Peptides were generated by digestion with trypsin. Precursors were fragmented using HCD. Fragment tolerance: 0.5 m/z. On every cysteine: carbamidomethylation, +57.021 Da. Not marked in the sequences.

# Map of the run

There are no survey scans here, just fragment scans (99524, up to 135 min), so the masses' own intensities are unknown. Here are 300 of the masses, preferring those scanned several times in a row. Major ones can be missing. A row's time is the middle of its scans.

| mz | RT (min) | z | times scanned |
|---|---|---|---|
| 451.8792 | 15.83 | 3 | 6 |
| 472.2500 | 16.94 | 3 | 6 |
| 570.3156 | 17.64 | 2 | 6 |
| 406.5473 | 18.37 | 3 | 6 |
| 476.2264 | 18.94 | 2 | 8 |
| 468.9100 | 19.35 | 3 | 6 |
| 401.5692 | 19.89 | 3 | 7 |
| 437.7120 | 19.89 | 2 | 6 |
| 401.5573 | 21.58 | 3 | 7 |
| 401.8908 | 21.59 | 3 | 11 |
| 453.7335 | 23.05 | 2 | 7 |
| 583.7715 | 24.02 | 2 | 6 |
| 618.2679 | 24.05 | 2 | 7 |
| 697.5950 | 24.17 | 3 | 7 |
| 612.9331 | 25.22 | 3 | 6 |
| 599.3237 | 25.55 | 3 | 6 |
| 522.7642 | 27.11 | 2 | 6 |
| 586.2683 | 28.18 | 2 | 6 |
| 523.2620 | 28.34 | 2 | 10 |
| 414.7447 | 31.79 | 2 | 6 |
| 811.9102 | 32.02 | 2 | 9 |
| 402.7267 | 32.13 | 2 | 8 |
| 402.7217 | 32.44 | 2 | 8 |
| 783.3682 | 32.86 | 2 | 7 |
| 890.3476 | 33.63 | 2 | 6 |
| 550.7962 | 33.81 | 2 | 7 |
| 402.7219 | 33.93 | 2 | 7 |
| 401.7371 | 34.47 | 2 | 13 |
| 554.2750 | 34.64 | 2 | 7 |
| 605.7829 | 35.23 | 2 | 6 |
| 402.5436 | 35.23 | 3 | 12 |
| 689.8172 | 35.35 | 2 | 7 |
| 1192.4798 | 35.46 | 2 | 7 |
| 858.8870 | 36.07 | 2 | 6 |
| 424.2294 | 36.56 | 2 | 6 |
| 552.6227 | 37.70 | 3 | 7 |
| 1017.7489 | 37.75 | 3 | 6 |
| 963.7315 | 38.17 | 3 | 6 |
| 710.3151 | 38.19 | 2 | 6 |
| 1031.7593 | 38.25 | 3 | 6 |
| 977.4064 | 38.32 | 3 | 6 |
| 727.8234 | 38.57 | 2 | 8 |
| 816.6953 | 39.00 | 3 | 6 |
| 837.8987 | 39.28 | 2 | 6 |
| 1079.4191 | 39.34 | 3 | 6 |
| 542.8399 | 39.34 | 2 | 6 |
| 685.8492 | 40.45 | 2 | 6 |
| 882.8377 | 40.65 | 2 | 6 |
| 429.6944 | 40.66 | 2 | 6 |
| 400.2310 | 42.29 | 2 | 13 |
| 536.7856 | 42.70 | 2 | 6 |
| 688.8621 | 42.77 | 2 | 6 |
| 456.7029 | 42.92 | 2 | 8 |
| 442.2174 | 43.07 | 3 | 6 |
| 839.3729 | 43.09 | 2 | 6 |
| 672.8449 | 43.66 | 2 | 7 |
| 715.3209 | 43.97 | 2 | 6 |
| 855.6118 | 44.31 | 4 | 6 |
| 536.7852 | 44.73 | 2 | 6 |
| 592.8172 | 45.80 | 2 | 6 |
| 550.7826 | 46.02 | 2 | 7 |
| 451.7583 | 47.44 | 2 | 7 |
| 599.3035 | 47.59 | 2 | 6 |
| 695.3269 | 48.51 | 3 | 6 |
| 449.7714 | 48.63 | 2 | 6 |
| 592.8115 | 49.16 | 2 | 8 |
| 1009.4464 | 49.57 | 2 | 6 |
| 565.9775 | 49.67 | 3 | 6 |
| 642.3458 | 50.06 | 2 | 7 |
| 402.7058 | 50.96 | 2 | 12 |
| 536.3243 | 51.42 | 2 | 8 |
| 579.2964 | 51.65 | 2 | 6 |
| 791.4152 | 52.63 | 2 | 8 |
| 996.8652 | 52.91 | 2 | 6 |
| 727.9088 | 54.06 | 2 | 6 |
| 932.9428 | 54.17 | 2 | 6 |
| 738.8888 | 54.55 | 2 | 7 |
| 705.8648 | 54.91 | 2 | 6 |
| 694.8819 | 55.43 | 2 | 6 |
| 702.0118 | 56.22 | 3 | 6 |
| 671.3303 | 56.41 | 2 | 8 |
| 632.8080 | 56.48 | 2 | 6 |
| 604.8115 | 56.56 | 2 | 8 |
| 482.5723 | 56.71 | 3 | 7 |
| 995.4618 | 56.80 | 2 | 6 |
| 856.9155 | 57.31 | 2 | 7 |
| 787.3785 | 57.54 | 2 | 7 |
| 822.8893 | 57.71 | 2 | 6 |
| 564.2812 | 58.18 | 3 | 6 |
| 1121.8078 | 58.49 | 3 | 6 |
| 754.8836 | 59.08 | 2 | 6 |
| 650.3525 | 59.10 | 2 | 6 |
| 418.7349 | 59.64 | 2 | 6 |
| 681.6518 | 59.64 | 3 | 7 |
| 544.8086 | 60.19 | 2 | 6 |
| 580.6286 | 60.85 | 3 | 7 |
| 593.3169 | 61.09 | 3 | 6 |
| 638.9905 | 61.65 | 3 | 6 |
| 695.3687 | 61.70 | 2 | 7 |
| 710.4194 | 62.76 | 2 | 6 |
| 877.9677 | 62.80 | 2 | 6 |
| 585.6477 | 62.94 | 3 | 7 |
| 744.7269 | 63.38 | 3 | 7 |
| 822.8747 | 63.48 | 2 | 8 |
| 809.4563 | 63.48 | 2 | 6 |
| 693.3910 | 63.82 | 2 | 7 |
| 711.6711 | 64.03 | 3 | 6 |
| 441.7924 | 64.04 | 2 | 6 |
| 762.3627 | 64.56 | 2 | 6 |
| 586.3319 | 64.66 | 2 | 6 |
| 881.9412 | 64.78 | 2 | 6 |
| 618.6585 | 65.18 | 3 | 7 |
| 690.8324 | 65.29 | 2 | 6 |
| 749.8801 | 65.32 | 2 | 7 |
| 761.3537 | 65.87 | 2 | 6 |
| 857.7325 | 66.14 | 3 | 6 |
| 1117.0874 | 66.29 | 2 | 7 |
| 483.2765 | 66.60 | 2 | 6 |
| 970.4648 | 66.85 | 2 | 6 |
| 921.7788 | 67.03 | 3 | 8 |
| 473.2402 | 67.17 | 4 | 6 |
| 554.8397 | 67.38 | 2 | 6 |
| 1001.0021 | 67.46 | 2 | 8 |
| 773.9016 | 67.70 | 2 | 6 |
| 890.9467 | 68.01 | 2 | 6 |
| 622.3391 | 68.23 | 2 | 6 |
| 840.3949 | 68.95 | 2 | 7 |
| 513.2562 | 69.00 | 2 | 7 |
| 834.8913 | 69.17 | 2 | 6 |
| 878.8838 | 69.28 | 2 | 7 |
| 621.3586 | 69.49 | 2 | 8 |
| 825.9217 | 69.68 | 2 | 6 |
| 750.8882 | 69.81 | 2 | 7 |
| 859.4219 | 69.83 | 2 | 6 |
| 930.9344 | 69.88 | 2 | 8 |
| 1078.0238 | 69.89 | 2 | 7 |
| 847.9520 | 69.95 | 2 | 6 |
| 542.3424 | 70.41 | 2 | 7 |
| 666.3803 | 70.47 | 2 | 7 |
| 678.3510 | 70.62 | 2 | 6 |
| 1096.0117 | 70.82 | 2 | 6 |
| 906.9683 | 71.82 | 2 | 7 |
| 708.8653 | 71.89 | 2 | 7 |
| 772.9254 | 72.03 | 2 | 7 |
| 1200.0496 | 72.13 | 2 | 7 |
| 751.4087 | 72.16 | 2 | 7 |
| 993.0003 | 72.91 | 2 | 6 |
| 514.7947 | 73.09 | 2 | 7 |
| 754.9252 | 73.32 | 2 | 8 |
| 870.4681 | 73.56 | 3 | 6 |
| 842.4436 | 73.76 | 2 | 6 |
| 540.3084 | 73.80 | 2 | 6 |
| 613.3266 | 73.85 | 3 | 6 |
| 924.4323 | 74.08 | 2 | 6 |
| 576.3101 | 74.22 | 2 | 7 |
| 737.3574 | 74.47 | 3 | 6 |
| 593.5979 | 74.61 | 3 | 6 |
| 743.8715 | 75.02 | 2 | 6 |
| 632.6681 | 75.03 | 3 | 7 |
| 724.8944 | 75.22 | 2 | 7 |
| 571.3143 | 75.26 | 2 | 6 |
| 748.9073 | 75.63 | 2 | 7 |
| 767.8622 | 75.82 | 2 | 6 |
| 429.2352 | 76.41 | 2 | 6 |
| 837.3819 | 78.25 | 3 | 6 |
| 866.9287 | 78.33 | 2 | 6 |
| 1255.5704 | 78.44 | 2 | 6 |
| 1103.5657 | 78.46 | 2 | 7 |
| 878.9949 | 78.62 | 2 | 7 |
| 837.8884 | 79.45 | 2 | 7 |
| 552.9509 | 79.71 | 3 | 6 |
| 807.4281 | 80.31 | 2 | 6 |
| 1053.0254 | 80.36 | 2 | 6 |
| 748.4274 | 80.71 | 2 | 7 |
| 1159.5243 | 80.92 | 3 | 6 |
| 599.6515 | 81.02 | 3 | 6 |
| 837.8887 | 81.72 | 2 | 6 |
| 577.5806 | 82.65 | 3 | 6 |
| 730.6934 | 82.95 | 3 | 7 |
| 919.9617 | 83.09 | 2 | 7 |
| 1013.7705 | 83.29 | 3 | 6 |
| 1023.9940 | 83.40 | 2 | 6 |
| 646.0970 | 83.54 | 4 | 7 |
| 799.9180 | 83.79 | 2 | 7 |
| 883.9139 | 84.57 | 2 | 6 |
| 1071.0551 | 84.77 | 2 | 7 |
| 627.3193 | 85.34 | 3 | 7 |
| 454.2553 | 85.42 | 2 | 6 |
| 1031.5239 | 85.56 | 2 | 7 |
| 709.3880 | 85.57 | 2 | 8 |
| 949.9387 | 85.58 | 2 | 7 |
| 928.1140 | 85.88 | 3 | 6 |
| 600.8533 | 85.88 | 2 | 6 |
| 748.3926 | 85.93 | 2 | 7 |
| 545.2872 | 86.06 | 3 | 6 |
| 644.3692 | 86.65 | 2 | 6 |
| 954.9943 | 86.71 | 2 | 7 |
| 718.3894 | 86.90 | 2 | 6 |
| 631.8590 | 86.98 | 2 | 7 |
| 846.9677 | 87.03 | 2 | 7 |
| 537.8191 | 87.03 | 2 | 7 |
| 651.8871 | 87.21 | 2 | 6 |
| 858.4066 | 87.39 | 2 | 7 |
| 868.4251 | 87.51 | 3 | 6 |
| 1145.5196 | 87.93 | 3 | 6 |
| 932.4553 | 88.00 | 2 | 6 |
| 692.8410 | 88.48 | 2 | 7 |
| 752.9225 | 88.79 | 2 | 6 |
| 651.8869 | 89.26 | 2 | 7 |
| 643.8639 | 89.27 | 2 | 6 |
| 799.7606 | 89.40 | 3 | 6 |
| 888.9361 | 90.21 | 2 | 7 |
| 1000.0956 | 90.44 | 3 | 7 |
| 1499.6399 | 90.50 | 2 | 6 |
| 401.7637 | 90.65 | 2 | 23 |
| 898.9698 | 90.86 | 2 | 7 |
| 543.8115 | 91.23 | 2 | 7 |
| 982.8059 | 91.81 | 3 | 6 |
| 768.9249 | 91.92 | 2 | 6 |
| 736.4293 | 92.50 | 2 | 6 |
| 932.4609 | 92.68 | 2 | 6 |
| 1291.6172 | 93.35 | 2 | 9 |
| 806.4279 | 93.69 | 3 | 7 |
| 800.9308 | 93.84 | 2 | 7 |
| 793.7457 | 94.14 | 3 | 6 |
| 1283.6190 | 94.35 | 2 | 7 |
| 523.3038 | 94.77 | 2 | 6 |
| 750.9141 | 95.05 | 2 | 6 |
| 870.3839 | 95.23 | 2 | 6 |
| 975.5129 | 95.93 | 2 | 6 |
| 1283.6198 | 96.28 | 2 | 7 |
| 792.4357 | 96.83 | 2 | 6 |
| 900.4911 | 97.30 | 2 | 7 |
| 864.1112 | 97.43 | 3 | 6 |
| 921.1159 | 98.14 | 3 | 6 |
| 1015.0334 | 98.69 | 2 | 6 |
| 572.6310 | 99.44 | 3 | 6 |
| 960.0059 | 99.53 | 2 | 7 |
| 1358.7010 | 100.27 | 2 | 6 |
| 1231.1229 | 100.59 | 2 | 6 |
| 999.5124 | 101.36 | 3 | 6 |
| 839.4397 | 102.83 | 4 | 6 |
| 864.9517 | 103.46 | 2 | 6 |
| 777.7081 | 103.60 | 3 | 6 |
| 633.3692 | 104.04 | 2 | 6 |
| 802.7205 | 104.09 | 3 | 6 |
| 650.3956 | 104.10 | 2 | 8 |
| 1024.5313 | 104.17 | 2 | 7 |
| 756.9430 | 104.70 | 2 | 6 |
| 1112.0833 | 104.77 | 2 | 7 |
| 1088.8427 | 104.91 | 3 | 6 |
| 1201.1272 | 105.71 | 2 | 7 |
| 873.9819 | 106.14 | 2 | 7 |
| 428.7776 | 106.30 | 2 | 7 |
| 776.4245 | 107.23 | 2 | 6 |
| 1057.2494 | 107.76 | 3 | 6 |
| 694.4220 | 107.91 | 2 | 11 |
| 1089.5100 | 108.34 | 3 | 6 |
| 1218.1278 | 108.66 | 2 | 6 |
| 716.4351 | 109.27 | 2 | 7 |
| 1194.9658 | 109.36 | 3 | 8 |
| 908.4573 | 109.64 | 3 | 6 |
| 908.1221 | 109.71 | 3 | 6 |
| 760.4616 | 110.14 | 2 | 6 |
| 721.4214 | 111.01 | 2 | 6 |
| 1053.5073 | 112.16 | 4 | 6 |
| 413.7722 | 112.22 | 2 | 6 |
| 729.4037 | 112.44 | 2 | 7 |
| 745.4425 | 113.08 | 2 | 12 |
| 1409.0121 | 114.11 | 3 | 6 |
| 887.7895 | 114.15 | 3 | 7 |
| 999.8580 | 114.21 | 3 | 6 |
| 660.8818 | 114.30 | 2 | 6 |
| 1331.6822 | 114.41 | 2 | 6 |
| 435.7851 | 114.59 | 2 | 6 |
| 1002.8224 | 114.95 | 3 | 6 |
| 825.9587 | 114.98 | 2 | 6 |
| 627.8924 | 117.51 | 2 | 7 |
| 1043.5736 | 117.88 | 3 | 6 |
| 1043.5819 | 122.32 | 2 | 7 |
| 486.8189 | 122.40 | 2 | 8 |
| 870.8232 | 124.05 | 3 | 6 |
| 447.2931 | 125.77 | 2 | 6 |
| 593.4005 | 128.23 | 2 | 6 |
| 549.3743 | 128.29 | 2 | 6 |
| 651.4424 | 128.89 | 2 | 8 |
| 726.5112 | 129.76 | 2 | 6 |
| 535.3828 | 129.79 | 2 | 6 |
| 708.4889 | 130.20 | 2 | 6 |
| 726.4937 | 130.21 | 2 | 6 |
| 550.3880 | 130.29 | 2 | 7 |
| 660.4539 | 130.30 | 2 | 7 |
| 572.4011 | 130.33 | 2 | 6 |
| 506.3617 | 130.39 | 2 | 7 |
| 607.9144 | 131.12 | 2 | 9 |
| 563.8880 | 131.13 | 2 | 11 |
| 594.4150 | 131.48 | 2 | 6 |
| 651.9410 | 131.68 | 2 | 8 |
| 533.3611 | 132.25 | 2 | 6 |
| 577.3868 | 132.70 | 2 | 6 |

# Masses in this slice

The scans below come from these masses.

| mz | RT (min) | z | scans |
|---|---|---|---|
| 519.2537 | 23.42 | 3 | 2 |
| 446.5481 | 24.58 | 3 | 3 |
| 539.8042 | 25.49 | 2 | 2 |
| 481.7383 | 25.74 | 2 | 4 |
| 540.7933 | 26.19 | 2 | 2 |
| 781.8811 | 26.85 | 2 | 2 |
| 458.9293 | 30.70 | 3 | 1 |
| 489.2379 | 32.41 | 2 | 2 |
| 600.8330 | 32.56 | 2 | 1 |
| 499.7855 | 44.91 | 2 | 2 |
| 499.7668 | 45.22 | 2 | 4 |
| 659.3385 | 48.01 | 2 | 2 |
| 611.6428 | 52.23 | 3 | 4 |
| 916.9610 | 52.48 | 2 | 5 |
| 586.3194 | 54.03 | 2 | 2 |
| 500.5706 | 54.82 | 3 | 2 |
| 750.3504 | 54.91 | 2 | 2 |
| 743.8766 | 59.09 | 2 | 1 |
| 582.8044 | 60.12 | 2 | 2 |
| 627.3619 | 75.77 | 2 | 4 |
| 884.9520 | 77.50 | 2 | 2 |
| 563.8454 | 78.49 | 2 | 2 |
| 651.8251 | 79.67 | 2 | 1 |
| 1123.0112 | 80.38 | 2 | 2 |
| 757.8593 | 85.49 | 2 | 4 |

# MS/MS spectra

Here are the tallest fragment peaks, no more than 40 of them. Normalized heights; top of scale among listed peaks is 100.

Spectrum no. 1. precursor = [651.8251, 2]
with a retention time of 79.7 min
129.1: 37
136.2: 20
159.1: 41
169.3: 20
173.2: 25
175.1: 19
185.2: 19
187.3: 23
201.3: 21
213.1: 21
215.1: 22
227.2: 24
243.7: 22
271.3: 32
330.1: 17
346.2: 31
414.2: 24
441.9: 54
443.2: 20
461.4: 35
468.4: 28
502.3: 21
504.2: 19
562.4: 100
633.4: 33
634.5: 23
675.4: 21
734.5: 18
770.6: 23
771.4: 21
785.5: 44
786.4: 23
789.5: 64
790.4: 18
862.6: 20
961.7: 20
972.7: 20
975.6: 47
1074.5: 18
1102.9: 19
Proposed peptide: VDIWNITN[Deamidated]GNR
Confidence: 95%
Peaks accounted for:
  175.1 y1
  346.2 y3
  461.4 y4
  562.4 y5
  675.4 y6
  789.5 y7
  975.6 y8
  215.1 b2
  271.3 y2-H2O
  443.2 y4-H2O
  187.3 a2
  159.1 imm. W
  790.4 y7 isotope

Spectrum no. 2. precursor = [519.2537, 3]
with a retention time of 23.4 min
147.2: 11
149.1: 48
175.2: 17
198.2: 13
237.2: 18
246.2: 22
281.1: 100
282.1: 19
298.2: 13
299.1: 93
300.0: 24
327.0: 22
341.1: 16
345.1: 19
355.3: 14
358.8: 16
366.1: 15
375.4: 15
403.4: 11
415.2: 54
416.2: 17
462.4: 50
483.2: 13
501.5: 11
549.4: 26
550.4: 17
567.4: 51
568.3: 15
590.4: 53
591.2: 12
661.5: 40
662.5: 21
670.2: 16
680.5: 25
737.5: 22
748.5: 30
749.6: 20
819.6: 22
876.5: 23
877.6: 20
Proposed peptide: VHESNIGASAQSEAR
Confidence: 99%
Peaks accounted for:
  175.2 y1
  246.2 y2
  375.4 y3
  462.4 y4
  590.4 y5
  661.5 y6
  748.5 y7
  819.6 y8
  876.5 y9
  237.2 b2
  567.4 b5
  680.5 b6
  341.1 b6(2+)
  737.5 b7
  549.4 b5-H2O
  568.3 b5 isotope
  591.2 y5 isotope

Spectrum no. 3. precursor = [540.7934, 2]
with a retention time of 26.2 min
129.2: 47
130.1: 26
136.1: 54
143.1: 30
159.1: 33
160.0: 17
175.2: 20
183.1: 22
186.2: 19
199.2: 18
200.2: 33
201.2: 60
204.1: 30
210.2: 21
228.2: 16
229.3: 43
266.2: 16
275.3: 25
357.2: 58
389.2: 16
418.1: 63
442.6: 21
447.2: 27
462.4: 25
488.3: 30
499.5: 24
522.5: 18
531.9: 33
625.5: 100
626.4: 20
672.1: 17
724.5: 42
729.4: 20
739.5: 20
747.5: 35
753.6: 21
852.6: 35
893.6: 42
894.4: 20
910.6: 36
Proposed peptide: DLQVHNVAGK
Confidence: 99%
Peaks accounted for:
  204.1 y2
  275.3 y3
  488.3 y5
  625.5 y6
  724.5 y7
  852.6 y8
  229.3 b2
  357.2 b3
  129.2 y1-H2O
  186.2 y2-H2O
  201.2 a2
  531.9 precursor-H2O(2+)
  626.4 y6 isotope

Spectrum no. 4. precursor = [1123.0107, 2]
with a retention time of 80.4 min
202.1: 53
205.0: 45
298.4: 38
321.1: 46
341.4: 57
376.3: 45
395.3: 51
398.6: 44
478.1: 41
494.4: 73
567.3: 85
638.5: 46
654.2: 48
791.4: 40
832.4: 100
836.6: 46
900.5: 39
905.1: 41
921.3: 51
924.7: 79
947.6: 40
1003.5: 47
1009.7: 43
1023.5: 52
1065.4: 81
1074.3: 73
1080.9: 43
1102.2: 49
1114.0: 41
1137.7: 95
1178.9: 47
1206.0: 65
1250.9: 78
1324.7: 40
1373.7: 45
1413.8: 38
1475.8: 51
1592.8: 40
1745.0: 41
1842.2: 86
Proposed peptide: FDAAPDNTYLTLSTDEDAASK
Confidence: 90%
Peaks accounted for:
  376.3 y4
  836.6 y8
  1137.7 y11
  1250.9 y12
  1413.8 y13
  921.3 y17(2+)
  832.4 b8
  1114.0 precursor-H2O(2+)

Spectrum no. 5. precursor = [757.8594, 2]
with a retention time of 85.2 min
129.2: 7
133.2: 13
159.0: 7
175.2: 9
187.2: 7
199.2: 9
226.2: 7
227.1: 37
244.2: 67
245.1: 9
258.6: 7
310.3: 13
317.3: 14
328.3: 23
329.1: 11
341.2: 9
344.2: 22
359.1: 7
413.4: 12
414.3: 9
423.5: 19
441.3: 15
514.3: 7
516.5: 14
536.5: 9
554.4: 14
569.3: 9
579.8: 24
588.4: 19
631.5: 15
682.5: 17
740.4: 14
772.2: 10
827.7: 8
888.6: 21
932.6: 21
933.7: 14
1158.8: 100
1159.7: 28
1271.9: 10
Proposed peptide: DQIPEWDDELVR
Confidence: 99%
Peaks accounted for:
  175.2 y1
  516.5 y4
  631.5 y5
  932.6 y7
  1158.8 y9
  1271.9 y10
  244.2 b2
  226.2 b2-H2O
  227.1 b2-NH3
  159.0 imm. W
  933.7 y7 isotope
  1159.7 y9 isotope

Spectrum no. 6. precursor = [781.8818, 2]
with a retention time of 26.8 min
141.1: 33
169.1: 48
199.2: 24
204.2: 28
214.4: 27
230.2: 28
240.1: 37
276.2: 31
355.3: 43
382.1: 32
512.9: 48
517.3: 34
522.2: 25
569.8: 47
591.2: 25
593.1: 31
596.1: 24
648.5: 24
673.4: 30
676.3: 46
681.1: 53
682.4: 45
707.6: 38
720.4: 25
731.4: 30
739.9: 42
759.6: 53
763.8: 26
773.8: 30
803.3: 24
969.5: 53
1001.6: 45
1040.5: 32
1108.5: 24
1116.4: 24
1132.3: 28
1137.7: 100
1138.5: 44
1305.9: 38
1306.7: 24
Proposed peptide: EQPAPAGETPNQPAR
Confidence: 90%
Peaks accounted for:
  682.4 y6
  969.5 y9
  1040.5 y10
  1137.7 y11
  1305.9 y13
  355.3 b3
  596.1 y12-H2O(2+)
  240.1 b2-H2O
  230.2 a2
  773.8 precursor-NH3(2+)
  1138.5 y11 isotope

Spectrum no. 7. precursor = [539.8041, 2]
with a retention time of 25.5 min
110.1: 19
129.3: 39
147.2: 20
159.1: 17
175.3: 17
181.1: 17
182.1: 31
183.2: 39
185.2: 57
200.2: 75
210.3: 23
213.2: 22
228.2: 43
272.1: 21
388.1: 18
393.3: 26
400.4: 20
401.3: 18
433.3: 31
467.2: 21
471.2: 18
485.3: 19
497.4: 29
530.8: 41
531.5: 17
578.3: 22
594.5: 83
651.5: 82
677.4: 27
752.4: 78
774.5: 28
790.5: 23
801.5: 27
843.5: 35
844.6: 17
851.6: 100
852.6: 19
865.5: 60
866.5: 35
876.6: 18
Proposed peptide: QVVTGPPPQR
Confidence: 99%
Peaks accounted for:
  175.3 y1
  497.4 y4
  594.5 y5
  651.5 y6
  752.4 y7
  851.6 y8
  228.2 b2
  485.3 b5
  210.3 b2-H2O
  200.2 a2
  876.6 a9
  400.4 y3 or a4
  530.8 precursor-H2O(2+)
  852.6 y8 isotope

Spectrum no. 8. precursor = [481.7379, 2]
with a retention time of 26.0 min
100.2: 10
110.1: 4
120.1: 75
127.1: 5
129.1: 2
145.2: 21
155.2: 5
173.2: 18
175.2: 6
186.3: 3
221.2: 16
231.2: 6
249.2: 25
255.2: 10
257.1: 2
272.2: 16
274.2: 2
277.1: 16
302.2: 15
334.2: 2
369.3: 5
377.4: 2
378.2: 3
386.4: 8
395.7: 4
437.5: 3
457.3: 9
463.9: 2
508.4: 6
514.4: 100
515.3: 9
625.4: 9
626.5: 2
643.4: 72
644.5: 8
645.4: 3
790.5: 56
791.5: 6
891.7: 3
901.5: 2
Proposed peptide: ATFEGANPR
Confidence: 99%
Peaks accounted for:
  175.2 y1
  272.2 y2
  386.4 y3
  457.3 y4
  514.4 y5
  643.4 y6
  790.5 y7
  395.7 y7(2+)
  173.2 b2
  255.2 y2-NH3
  369.3 y3-NH3
  625.4 y6-H2O
  155.2 b2-H2O
  302.2 b3-H2O
  145.2 a2
  120.1 imm. F
  515.3 y5 isotope
  626.5 y6-H2O isotope
  644.5 y6 isotope
  791.5 y7 isotope

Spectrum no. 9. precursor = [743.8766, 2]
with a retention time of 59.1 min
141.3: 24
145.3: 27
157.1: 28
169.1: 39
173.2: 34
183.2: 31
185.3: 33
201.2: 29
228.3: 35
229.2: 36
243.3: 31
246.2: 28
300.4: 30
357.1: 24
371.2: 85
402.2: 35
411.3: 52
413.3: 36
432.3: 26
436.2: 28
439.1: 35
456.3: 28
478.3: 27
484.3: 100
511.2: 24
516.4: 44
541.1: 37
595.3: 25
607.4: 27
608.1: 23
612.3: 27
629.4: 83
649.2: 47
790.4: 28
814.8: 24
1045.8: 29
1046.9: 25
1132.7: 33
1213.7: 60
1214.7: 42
Proposed peptide: unknown

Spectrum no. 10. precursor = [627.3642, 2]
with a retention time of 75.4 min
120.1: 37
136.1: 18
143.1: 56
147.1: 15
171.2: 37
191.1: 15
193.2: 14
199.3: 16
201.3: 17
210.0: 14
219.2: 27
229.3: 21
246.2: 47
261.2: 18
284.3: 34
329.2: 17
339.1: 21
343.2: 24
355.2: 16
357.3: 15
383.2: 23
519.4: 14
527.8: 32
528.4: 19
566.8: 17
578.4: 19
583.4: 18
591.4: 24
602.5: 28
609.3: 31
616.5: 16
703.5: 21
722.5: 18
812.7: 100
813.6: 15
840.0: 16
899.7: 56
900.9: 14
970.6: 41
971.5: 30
Proposed peptide: AVIASPLAGLDAR
Confidence: 99%
Peaks accounted for:
  246.2 y2
  602.5 y6
  812.7 y8
  899.7 y9
  970.6 y10
  171.2 b2
  284.3 b3
  355.2 b4
  343.2 y3-H2O
  143.1 a2
  813.6 y8 isotope
  900.9 y9 isotope
  971.5 y10 isotope

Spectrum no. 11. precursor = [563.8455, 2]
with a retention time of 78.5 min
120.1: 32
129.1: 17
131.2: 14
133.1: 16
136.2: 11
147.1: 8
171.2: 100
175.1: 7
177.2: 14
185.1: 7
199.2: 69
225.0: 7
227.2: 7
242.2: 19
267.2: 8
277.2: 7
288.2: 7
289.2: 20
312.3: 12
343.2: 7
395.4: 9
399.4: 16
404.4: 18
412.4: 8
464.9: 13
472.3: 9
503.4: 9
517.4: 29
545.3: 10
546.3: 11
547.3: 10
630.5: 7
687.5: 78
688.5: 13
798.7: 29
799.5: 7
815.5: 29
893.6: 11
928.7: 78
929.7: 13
Proposed peptide: VVLQGILDAAK
Confidence: 99%
Peaks accounted for:
  147.1 y1
  289.2 y3
  404.4 y4
  517.4 y5
  630.5 y6
  687.5 y7
  815.5 y8
  928.7 y9
  464.9 y9(2+)
  199.2 b2
  312.3 b3
  129.1 y1-H2O
  399.4 y8-H2O(2+)
  171.2 a2
  412.4 a4
  688.5 y7 isotope
  929.7 y9 isotope

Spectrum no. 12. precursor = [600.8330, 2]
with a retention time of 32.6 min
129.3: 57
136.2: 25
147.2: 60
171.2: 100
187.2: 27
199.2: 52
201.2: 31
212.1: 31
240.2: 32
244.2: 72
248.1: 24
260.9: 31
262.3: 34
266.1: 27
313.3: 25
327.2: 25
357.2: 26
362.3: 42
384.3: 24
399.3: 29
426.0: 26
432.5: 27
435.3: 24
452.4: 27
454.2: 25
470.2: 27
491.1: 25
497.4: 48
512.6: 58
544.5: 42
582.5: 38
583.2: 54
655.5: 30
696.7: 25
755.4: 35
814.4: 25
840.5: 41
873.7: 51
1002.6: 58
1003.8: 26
Proposed peptide: VVENGAQAALTK
Confidence: 99%
Peaks accounted for:
  147.2 y1
  248.1 y2
  432.5 y4
  873.7 y9
  1002.6 y10
  199.2 b2
  840.5 b9
  171.2 a2

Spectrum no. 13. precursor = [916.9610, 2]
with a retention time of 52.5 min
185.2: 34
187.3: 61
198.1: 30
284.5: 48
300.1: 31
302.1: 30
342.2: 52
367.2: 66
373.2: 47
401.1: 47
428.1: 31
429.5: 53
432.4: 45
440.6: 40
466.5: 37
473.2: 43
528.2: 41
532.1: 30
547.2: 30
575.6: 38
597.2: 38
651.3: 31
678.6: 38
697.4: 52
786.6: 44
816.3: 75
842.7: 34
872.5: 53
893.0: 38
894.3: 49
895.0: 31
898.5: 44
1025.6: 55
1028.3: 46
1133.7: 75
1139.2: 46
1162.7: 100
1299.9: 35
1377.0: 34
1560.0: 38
Proposed peptide: GITINTAHVEYQTETR
Confidence: 60%
Peaks accounted for:
  1025.6 y8
  1162.7 y9
  367.2 b4-H2O

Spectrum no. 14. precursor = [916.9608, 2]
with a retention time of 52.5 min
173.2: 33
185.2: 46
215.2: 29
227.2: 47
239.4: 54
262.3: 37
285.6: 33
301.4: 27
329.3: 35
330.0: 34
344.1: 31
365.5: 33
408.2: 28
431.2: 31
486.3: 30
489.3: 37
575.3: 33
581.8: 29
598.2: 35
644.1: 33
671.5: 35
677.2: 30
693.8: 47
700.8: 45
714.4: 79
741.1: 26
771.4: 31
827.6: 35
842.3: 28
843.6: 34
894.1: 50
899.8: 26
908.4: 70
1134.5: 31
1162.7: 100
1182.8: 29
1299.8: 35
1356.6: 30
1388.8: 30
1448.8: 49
Proposed peptide: GITINTAHVEYQTETR
Confidence: 60%
Peaks accounted for:
  1162.7 y9
  581.8 y9(2+)
  1448.8 y12
  671.5 b7
  1182.8 b11-NH3
  908.4 precursor-H2O(2+)

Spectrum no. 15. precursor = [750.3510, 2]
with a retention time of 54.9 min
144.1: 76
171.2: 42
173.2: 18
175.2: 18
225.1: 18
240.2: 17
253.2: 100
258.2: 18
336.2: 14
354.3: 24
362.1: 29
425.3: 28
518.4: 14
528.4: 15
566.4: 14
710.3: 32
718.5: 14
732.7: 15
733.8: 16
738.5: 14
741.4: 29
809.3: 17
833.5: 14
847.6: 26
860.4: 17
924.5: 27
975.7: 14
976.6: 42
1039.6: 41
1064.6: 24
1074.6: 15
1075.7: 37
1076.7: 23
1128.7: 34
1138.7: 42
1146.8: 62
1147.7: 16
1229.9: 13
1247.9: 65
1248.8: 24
Proposed peptide: DHTAVEEAEEITR
Confidence: 99%
Peaks accounted for:
  175.2 y1
  518.4 y4
  718.5 y6
  847.6 y7
  976.6 y8
  1075.7 y9
  1146.8 y10
  1247.9 y11
  253.2 b2
  354.3 b3
  425.3 b4
  258.2 y2-H2O
  336.2 b3-H2O
  225.1 a2
  741.4 precursor-H2O(2+)
  1076.7 y9 isotope
  1147.7 y10 isotope
  1248.8 y11 isotope

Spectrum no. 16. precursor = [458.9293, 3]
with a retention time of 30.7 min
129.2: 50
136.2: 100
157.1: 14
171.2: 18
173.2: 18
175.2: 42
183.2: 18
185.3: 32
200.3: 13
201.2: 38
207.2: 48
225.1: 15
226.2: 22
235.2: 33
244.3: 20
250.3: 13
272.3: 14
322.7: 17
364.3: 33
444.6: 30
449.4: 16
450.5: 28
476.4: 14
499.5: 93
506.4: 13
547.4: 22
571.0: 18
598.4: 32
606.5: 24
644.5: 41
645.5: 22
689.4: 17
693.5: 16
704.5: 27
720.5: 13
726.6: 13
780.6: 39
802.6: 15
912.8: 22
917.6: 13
Proposed peptide: YAEVADKVPVKR
Confidence: 99%
Peaks accounted for:
  175.2 y1
  499.5 y4
  250.3 y4(2+)
  598.4 y5
  726.6 y6
  912.8 y8
  506.4 y9(2+)
  571.0 y10(2+)
  606.5 y11(2+)
  235.2 b2
  364.3 b3
  157.1 y1-H2O
  207.2 a2
  136.2 imm. Y

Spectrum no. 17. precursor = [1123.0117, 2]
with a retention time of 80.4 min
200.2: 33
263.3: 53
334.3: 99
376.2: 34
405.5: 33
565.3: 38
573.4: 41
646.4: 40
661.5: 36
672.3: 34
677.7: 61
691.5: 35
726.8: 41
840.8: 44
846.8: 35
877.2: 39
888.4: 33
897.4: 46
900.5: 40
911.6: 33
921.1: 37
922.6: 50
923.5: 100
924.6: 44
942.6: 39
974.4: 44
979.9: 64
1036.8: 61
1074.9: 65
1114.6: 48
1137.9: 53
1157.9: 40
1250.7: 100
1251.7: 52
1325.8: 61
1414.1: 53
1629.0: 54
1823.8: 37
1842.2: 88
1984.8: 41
The same precursor as scan 4 and at about the same time. Shared peaks include that scan's y4, y11, y12, y13 and y17(2+).
Proposed peptide: FDAAPDNTYLTLSTDEDAASK
Confidence: 99%
Peaks accounted for:
  376.2 y4
  923.5 y9
  1036.8 y10
  1137.9 y11
  1250.7 y12
  1414.1 y13
  1629.0 y15
  921.1 y17(2+)
  263.3 b2
  334.3 b3
  405.5 b4
  924.6 y9 isotope
  1251.7 y12 isotope

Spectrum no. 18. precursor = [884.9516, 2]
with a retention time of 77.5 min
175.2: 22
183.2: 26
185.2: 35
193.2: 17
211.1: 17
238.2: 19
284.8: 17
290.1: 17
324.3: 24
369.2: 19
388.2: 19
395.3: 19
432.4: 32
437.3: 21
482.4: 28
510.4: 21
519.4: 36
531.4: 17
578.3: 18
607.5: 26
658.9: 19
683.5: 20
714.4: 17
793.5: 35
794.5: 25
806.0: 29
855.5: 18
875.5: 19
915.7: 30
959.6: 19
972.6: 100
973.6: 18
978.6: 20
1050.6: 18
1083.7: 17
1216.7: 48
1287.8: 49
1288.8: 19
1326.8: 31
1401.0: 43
Proposed peptide: ASPLLADEPGSVLADDAK
Confidence: 90%
Peaks accounted for:
  519.4 y5
  875.5 y9
  972.6 y10
  1216.7 y12
  1287.8 y13
  1401.0 y14
  806.0 y16(2+)
  369.2 b4
  482.4 b5
  714.4 y7-NH3
  1083.7 y11-H2O
  238.2 b3-H2O
  973.6 y10 isotope
  1288.8 y13 isotope

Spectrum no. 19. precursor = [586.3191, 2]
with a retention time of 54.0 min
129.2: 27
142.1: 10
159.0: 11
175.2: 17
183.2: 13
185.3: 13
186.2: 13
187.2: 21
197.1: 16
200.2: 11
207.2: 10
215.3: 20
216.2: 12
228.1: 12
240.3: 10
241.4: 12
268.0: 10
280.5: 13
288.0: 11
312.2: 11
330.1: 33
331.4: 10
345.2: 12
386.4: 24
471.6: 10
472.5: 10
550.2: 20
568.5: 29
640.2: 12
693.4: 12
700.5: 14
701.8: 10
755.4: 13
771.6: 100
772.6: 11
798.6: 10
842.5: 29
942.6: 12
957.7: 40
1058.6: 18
Proposed peptide: LTDAPETVLGR
Confidence: 99%
Peaks accounted for:
  175.2 y1
  345.2 y3
  771.6 y7
  386.4 y7(2+)
  842.5 y8
  957.7 y9
  1058.6 y10
  215.3 b2
  330.1 b3
  197.1 b2-H2O
  312.2 b3-H2O
  187.2 a2
  772.6 y7 isotope

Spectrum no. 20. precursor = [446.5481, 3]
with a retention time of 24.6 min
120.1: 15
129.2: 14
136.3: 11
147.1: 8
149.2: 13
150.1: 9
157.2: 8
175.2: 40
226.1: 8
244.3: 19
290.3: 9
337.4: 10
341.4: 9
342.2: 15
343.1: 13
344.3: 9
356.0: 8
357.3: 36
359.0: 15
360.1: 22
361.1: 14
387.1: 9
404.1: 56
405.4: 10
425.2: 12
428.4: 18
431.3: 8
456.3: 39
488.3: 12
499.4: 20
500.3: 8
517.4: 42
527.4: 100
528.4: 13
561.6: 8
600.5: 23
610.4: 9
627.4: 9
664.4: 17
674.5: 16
Proposed peptide: RAEVAM[Oxidation]M[Oxidation]LNDR
Confidence: 99%
Peaks accounted for:
  175.2 y1
  290.3 y2
  404.1 y3
  517.4 y4
  664.4 y5
  357.3 b3
  456.3 b4
  527.4 b5
  674.5 b6
  157.2 y1-H2O
  129.2 a1
  528.4 b5 isotope

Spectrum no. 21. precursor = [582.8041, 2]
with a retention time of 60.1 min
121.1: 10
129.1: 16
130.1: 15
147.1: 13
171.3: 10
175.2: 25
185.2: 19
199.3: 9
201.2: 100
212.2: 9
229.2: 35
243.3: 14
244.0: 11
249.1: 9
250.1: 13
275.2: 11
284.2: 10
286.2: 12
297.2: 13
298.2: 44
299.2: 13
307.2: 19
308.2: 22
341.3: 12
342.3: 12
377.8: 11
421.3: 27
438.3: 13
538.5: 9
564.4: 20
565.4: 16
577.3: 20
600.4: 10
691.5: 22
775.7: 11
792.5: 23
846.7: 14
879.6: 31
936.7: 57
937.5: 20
Proposed peptide: DLGSTNGVFVR
Confidence: 99%
Peaks accounted for:
  175.2 y1
  421.3 y3
  577.3 y5
  691.5 y6
  792.5 y7
  879.6 y8
  936.7 y9
  229.2 b2
  286.2 b3
  201.2 a2
  937.5 y9 isotope

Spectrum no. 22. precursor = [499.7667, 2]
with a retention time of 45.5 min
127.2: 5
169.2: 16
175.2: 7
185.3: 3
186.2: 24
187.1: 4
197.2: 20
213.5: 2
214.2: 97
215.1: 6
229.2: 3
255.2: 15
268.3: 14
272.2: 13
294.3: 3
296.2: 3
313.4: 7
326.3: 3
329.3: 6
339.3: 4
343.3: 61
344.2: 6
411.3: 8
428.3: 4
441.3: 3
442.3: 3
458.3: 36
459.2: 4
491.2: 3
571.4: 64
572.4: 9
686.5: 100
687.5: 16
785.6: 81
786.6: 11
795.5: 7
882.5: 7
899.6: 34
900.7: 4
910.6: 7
Proposed peptide: VNVDLDAPR
Confidence: 99%
Peaks accounted for:
  175.2 y1
  272.2 y2
  343.3 y3
  458.3 y4
  571.4 y5
  686.5 y6
  785.6 y7
  899.6 y8
  214.2 b2
  313.4 b3
  428.3 b4
  255.2 y2-NH3
  326.3 y3-NH3
  882.5 y8-NH3
  197.2 b2-NH3
  296.2 b3-NH3
  411.3 b4-NH3
  186.2 a2
  459.2 y4 isotope
  572.4 y5 isotope
  687.5 y6 isotope
  786.6 y7 isotope
  900.7 y8 isotope

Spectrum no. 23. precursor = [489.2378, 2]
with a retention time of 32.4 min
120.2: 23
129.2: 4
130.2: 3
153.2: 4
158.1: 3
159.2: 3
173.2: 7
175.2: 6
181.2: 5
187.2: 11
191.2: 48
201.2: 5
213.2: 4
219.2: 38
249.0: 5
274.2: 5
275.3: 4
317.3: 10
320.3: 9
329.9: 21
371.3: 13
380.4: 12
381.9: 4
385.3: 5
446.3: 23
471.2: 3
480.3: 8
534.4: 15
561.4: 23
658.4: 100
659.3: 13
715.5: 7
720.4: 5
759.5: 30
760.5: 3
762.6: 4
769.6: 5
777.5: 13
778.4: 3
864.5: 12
Proposed peptide: AFTPDEAAR
Confidence: 99%
Peaks accounted for:
  175.2 y1
  317.3 y3
  446.3 y4
  561.4 y5
  658.4 y6
  329.9 y6(2+)
  759.5 y7
  380.4 y7(2+)
  219.2 b2
  320.3 b3
  158.1 y1-NH3
  371.3 y7-H2O(2+)
  201.2 b2-H2O
  191.2 a2
  480.3 precursor-H2O(2+)
  120.2 imm. F
  659.3 y6 isotope
  760.5 y7 isotope

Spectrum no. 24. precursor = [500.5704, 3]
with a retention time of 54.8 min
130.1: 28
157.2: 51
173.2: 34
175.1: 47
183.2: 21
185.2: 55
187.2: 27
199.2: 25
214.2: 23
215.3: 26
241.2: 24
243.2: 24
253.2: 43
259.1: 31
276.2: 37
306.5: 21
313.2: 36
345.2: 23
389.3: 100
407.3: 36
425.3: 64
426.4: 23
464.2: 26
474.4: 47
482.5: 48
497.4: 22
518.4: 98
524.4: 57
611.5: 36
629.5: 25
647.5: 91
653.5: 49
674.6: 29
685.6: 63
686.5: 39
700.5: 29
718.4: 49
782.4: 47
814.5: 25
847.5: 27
The same neutral mass as scan 15, in a different charge state and at about the same time. Recurring here: scan 15's b2, b4, y1, y4, y6 and y7.
Proposed peptide: DHTAVEEAEEITR
Confidence: 99%
Peaks accounted for:
  175.1 y1
  276.2 y2
  389.3 y3
  518.4 y4
  647.5 y5
  718.4 y6
  847.5 y7
  253.2 b2
  425.3 b4
  524.4 b5
  653.5 b6
  782.4 b7
  157.2 y1-H2O
  629.5 y5-H2O
  407.3 b4-H2O
  426.4 b4 isotope

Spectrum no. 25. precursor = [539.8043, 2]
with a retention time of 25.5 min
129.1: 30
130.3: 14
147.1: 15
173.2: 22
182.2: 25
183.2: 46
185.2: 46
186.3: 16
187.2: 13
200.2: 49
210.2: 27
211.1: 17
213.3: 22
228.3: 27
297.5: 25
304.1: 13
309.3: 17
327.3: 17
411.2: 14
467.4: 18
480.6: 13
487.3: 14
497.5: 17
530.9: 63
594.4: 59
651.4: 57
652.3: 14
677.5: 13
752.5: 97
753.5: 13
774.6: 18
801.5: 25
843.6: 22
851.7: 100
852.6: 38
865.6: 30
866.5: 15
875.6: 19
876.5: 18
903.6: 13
Same precursor as scan 7 and at about the same time. Shared peaks include that scan's b2, y4, y5, y6, y7 and y8.
Proposed peptide: QVVTGPPPQR
Confidence: 99%
Peaks accounted for:
  497.5 y4
  594.4 y5
  651.4 y6
  752.5 y7
  851.7 y8
  228.3 b2
  327.3 b3
  210.2 b2-H2O
  309.3 b3-H2O
  467.4 b5-H2O
  200.2 a2
  530.9 precursor-H2O(2+)
  652.3 y6 isotope
  753.5 y7 isotope
  852.6 y8 isotope

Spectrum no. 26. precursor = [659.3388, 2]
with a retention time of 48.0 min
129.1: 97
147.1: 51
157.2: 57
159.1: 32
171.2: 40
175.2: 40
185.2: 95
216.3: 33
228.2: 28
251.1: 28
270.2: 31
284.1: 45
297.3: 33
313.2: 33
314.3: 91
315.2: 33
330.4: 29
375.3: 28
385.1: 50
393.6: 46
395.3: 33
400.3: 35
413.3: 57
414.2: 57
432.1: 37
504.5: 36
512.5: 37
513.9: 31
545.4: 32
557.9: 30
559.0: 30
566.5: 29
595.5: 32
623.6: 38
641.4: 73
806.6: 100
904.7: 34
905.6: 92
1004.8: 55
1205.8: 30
Proposed peptide: IAEVVACEAVEK
Confidence: 99%
Peaks accounted for:
  147.1 y1
  375.3 y3
  806.6 y7
  905.6 y8
  1004.8 y9
  185.2 b2
  314.3 b3
  413.3 b4
  512.5 b5
  395.3 b4-H2O
  566.5 b6-NH3
  157.2 a2

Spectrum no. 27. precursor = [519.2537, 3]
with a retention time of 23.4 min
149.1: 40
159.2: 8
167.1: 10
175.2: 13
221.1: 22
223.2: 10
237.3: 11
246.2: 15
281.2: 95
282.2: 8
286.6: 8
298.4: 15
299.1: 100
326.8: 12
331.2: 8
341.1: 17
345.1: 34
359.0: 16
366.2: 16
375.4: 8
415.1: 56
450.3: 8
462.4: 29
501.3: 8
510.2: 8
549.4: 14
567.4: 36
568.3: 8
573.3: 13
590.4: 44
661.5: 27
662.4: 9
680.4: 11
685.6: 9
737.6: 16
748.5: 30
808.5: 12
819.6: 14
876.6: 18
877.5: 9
The same precursor as scan 2 and at about the same time. The peaks in common include that scan's y2, y3, y4, y5, y6, y7, y8 and y9.
Proposed peptide: VHESNIGASAQSEAR
Confidence: 99%
Peaks accounted for:
  175.2 y1
  246.2 y2
  375.4 y3
  462.4 y4
  590.4 y5
  661.5 y6
  748.5 y7
  819.6 y8
  876.6 y9
  237.3 b2
  366.2 b3
  567.4 b5
  680.4 b6
  737.6 b7
  808.5 b8
  549.4 b5-H2O
  568.3 b5 isotope
  877.5 y9 isotope

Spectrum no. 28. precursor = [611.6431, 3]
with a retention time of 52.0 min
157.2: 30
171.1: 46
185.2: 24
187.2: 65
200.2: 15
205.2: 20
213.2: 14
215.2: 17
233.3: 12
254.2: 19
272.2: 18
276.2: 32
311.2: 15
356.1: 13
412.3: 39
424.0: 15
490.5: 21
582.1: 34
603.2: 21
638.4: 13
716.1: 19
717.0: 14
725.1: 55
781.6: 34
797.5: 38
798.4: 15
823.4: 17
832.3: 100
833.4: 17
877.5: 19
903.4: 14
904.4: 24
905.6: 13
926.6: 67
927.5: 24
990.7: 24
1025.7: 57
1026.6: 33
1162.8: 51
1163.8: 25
Proposed peptide: GITINTAHVEYQTETR
Confidence: 99%
Peaks accounted for:
  276.2 y2
  797.5 y6
  926.6 y7
  1025.7 y8
  1162.8 y9
  582.1 y9(2+)
  412.3 y10(3+)
  725.1 y12(2+)
  781.6 y13(2+)
  832.3 y14(2+)
  171.1 b2
  272.2 b3
  157.2 y1-H2O
  716.1 y12-H2O(2+)
  798.4 y6 isotope
  927.5 y7 isotope
  1026.6 y8 isotope
  1163.8 y9 isotope

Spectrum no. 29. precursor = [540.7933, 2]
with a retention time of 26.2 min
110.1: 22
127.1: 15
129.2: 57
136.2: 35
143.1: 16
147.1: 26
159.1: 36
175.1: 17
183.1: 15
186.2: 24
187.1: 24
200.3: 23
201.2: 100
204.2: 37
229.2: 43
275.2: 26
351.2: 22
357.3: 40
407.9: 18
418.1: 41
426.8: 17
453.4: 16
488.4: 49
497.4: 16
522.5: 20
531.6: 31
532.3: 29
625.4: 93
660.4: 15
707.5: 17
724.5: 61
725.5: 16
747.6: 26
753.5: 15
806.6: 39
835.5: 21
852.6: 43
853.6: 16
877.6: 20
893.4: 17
Same precursor as scan 3 and at about the same time. Recurring here: scan 3's b2, b3, y2, y3, y5, y6, y7 and y8.
Proposed peptide: DLQVHNVAGK
Confidence: 99%
Peaks accounted for:
  147.1 y1
  204.2 y2
  275.2 y3
  488.4 y5
  625.4 y6
  724.5 y7
  852.6 y8
  426.8 y8(2+)
  229.2 b2
  357.3 b3
  707.5 b6
  806.6 b7
  877.6 b8
  129.2 y1-H2O
  186.2 y2-H2O
  187.1 y2-NH3
  835.5 y8-NH3
  201.2 a2
  531.6 precursor-H2O(2+)
  110.1 imm. H
  725.5 y7 isotope
  853.6 y8 isotope

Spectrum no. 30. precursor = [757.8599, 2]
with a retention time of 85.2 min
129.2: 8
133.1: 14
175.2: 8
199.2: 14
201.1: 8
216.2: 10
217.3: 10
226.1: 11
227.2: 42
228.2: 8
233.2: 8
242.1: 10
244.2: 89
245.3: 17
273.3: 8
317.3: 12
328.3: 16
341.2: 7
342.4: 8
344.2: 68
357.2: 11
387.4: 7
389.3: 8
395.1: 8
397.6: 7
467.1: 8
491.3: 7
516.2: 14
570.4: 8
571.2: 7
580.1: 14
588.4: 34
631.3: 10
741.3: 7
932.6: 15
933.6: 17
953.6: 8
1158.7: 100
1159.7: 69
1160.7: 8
The same precursor as scan 5 and at about the same time. The peaks in common include that scan's b2, y1, y4, y5, y7 and y9.
Proposed peptide: DQIPEWDDELVR
Confidence: 99%
Peaks accounted for:
  175.2 y1
  387.4 y3
  516.2 y4
  631.3 y5
  932.6 y7
  467.1 y7(2+)
  1158.7 y9
  580.1 y9(2+)
  244.2 b2
  357.2 b3
  226.1 b2-H2O
  227.2 b2-NH3
  216.2 a2
  741.3 a6
  1159.7 y9 isotope

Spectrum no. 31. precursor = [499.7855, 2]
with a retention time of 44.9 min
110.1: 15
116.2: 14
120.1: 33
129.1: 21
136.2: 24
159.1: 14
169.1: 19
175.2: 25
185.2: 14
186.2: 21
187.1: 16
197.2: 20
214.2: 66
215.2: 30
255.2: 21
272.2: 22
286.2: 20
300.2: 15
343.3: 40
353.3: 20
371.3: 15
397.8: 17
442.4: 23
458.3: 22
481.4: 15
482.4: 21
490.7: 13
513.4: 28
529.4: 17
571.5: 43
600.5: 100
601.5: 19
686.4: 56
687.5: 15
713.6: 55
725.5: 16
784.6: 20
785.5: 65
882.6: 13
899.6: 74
Proposed peptide: VSSPVSIGPR
Confidence: 99%
Peaks accounted for:
  175.2 y1
  272.2 y2
  442.4 y4
  529.4 y5
  725.5 y7
  899.6 y9
  371.3 b4
  255.2 y2-NH3
  882.6 y9-NH3
  169.1 b2-H2O
  353.3 b4-H2O
  159.1 a2
  343.3 a4
  490.7 precursor-H2O(2+)

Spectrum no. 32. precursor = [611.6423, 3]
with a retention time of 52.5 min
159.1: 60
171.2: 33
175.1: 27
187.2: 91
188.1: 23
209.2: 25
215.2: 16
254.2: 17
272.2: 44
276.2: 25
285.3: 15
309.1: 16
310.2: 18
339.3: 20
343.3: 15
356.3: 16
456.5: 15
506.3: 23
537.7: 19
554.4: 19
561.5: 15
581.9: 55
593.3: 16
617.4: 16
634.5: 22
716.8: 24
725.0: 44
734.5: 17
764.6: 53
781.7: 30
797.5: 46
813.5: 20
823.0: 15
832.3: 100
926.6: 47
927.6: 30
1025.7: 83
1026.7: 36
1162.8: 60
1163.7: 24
The same precursor as scan 28. Recurring here: scan 28's y6, y7, y8, y9, y9(2+), y12(2+), y13(2+) and y14(2+).
Proposed peptide: GITINTAHVEYQTETR
Confidence: 99%
Peaks accounted for:
  175.1 y1
  276.2 y2
  506.3 y4
  634.5 y5
  797.5 y6
  926.6 y7
  1025.7 y8
  1162.8 y9
  581.9 y9(2+)
  725.0 y12(2+)
  781.7 y13(2+)
  832.3 y14(2+)
  171.2 b2
  272.2 b3
  823.0 y14-H2O(2+)
  617.4 y10(2+) or y5-NH3
  927.6 y7 isotope
  1026.7 y8 isotope
  1163.7 y9 isotope

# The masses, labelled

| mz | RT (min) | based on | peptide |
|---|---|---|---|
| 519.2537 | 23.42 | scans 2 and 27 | VHESNIGASAQSEAR |
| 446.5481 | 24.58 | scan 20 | RAEVAM[Oxidation]M[Oxidation]LNDR |
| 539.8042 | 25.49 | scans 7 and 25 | QVVTGPPPQR |
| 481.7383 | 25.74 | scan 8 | ATFEGANPR |
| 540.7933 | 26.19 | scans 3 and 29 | DLQVHNVAGK |
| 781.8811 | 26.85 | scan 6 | EQPAPAGETPNQPAR |
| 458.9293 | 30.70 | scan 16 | YAEVADKVPVKR |
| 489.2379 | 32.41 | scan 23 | AFTPDEAAR |
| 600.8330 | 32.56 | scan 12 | VVENGAQAALTK |
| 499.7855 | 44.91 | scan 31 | VSSPVSIGPR |
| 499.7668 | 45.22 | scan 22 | VNVDLDAPR |
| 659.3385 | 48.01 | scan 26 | IAEVVACEAVEK |
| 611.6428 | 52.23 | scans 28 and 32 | GITINTAHVEYQTETR |
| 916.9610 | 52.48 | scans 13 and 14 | GITINTAHVEYQTETR (uncertain) |
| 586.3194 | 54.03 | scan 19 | LTDAPETVLGR |
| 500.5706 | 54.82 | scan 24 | DHTAVEEAEEITR |
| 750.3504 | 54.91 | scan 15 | DHTAVEEAEEITR |
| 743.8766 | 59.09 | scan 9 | unknown |
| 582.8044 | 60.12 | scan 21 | DLGSTNGVFVR |
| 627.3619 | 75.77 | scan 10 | AVIASPLAGLDAR |
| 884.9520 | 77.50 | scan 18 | ASPLLADEPGSVLADDAK |
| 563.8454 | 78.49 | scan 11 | VVLQGILDAAK |
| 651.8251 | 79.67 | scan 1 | VDIWNITN[Deamidated]GNR |
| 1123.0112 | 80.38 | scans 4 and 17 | FDAAPDNTYLTLSTDEDAASK |
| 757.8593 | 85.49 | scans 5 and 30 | DQIPEWDDELVR |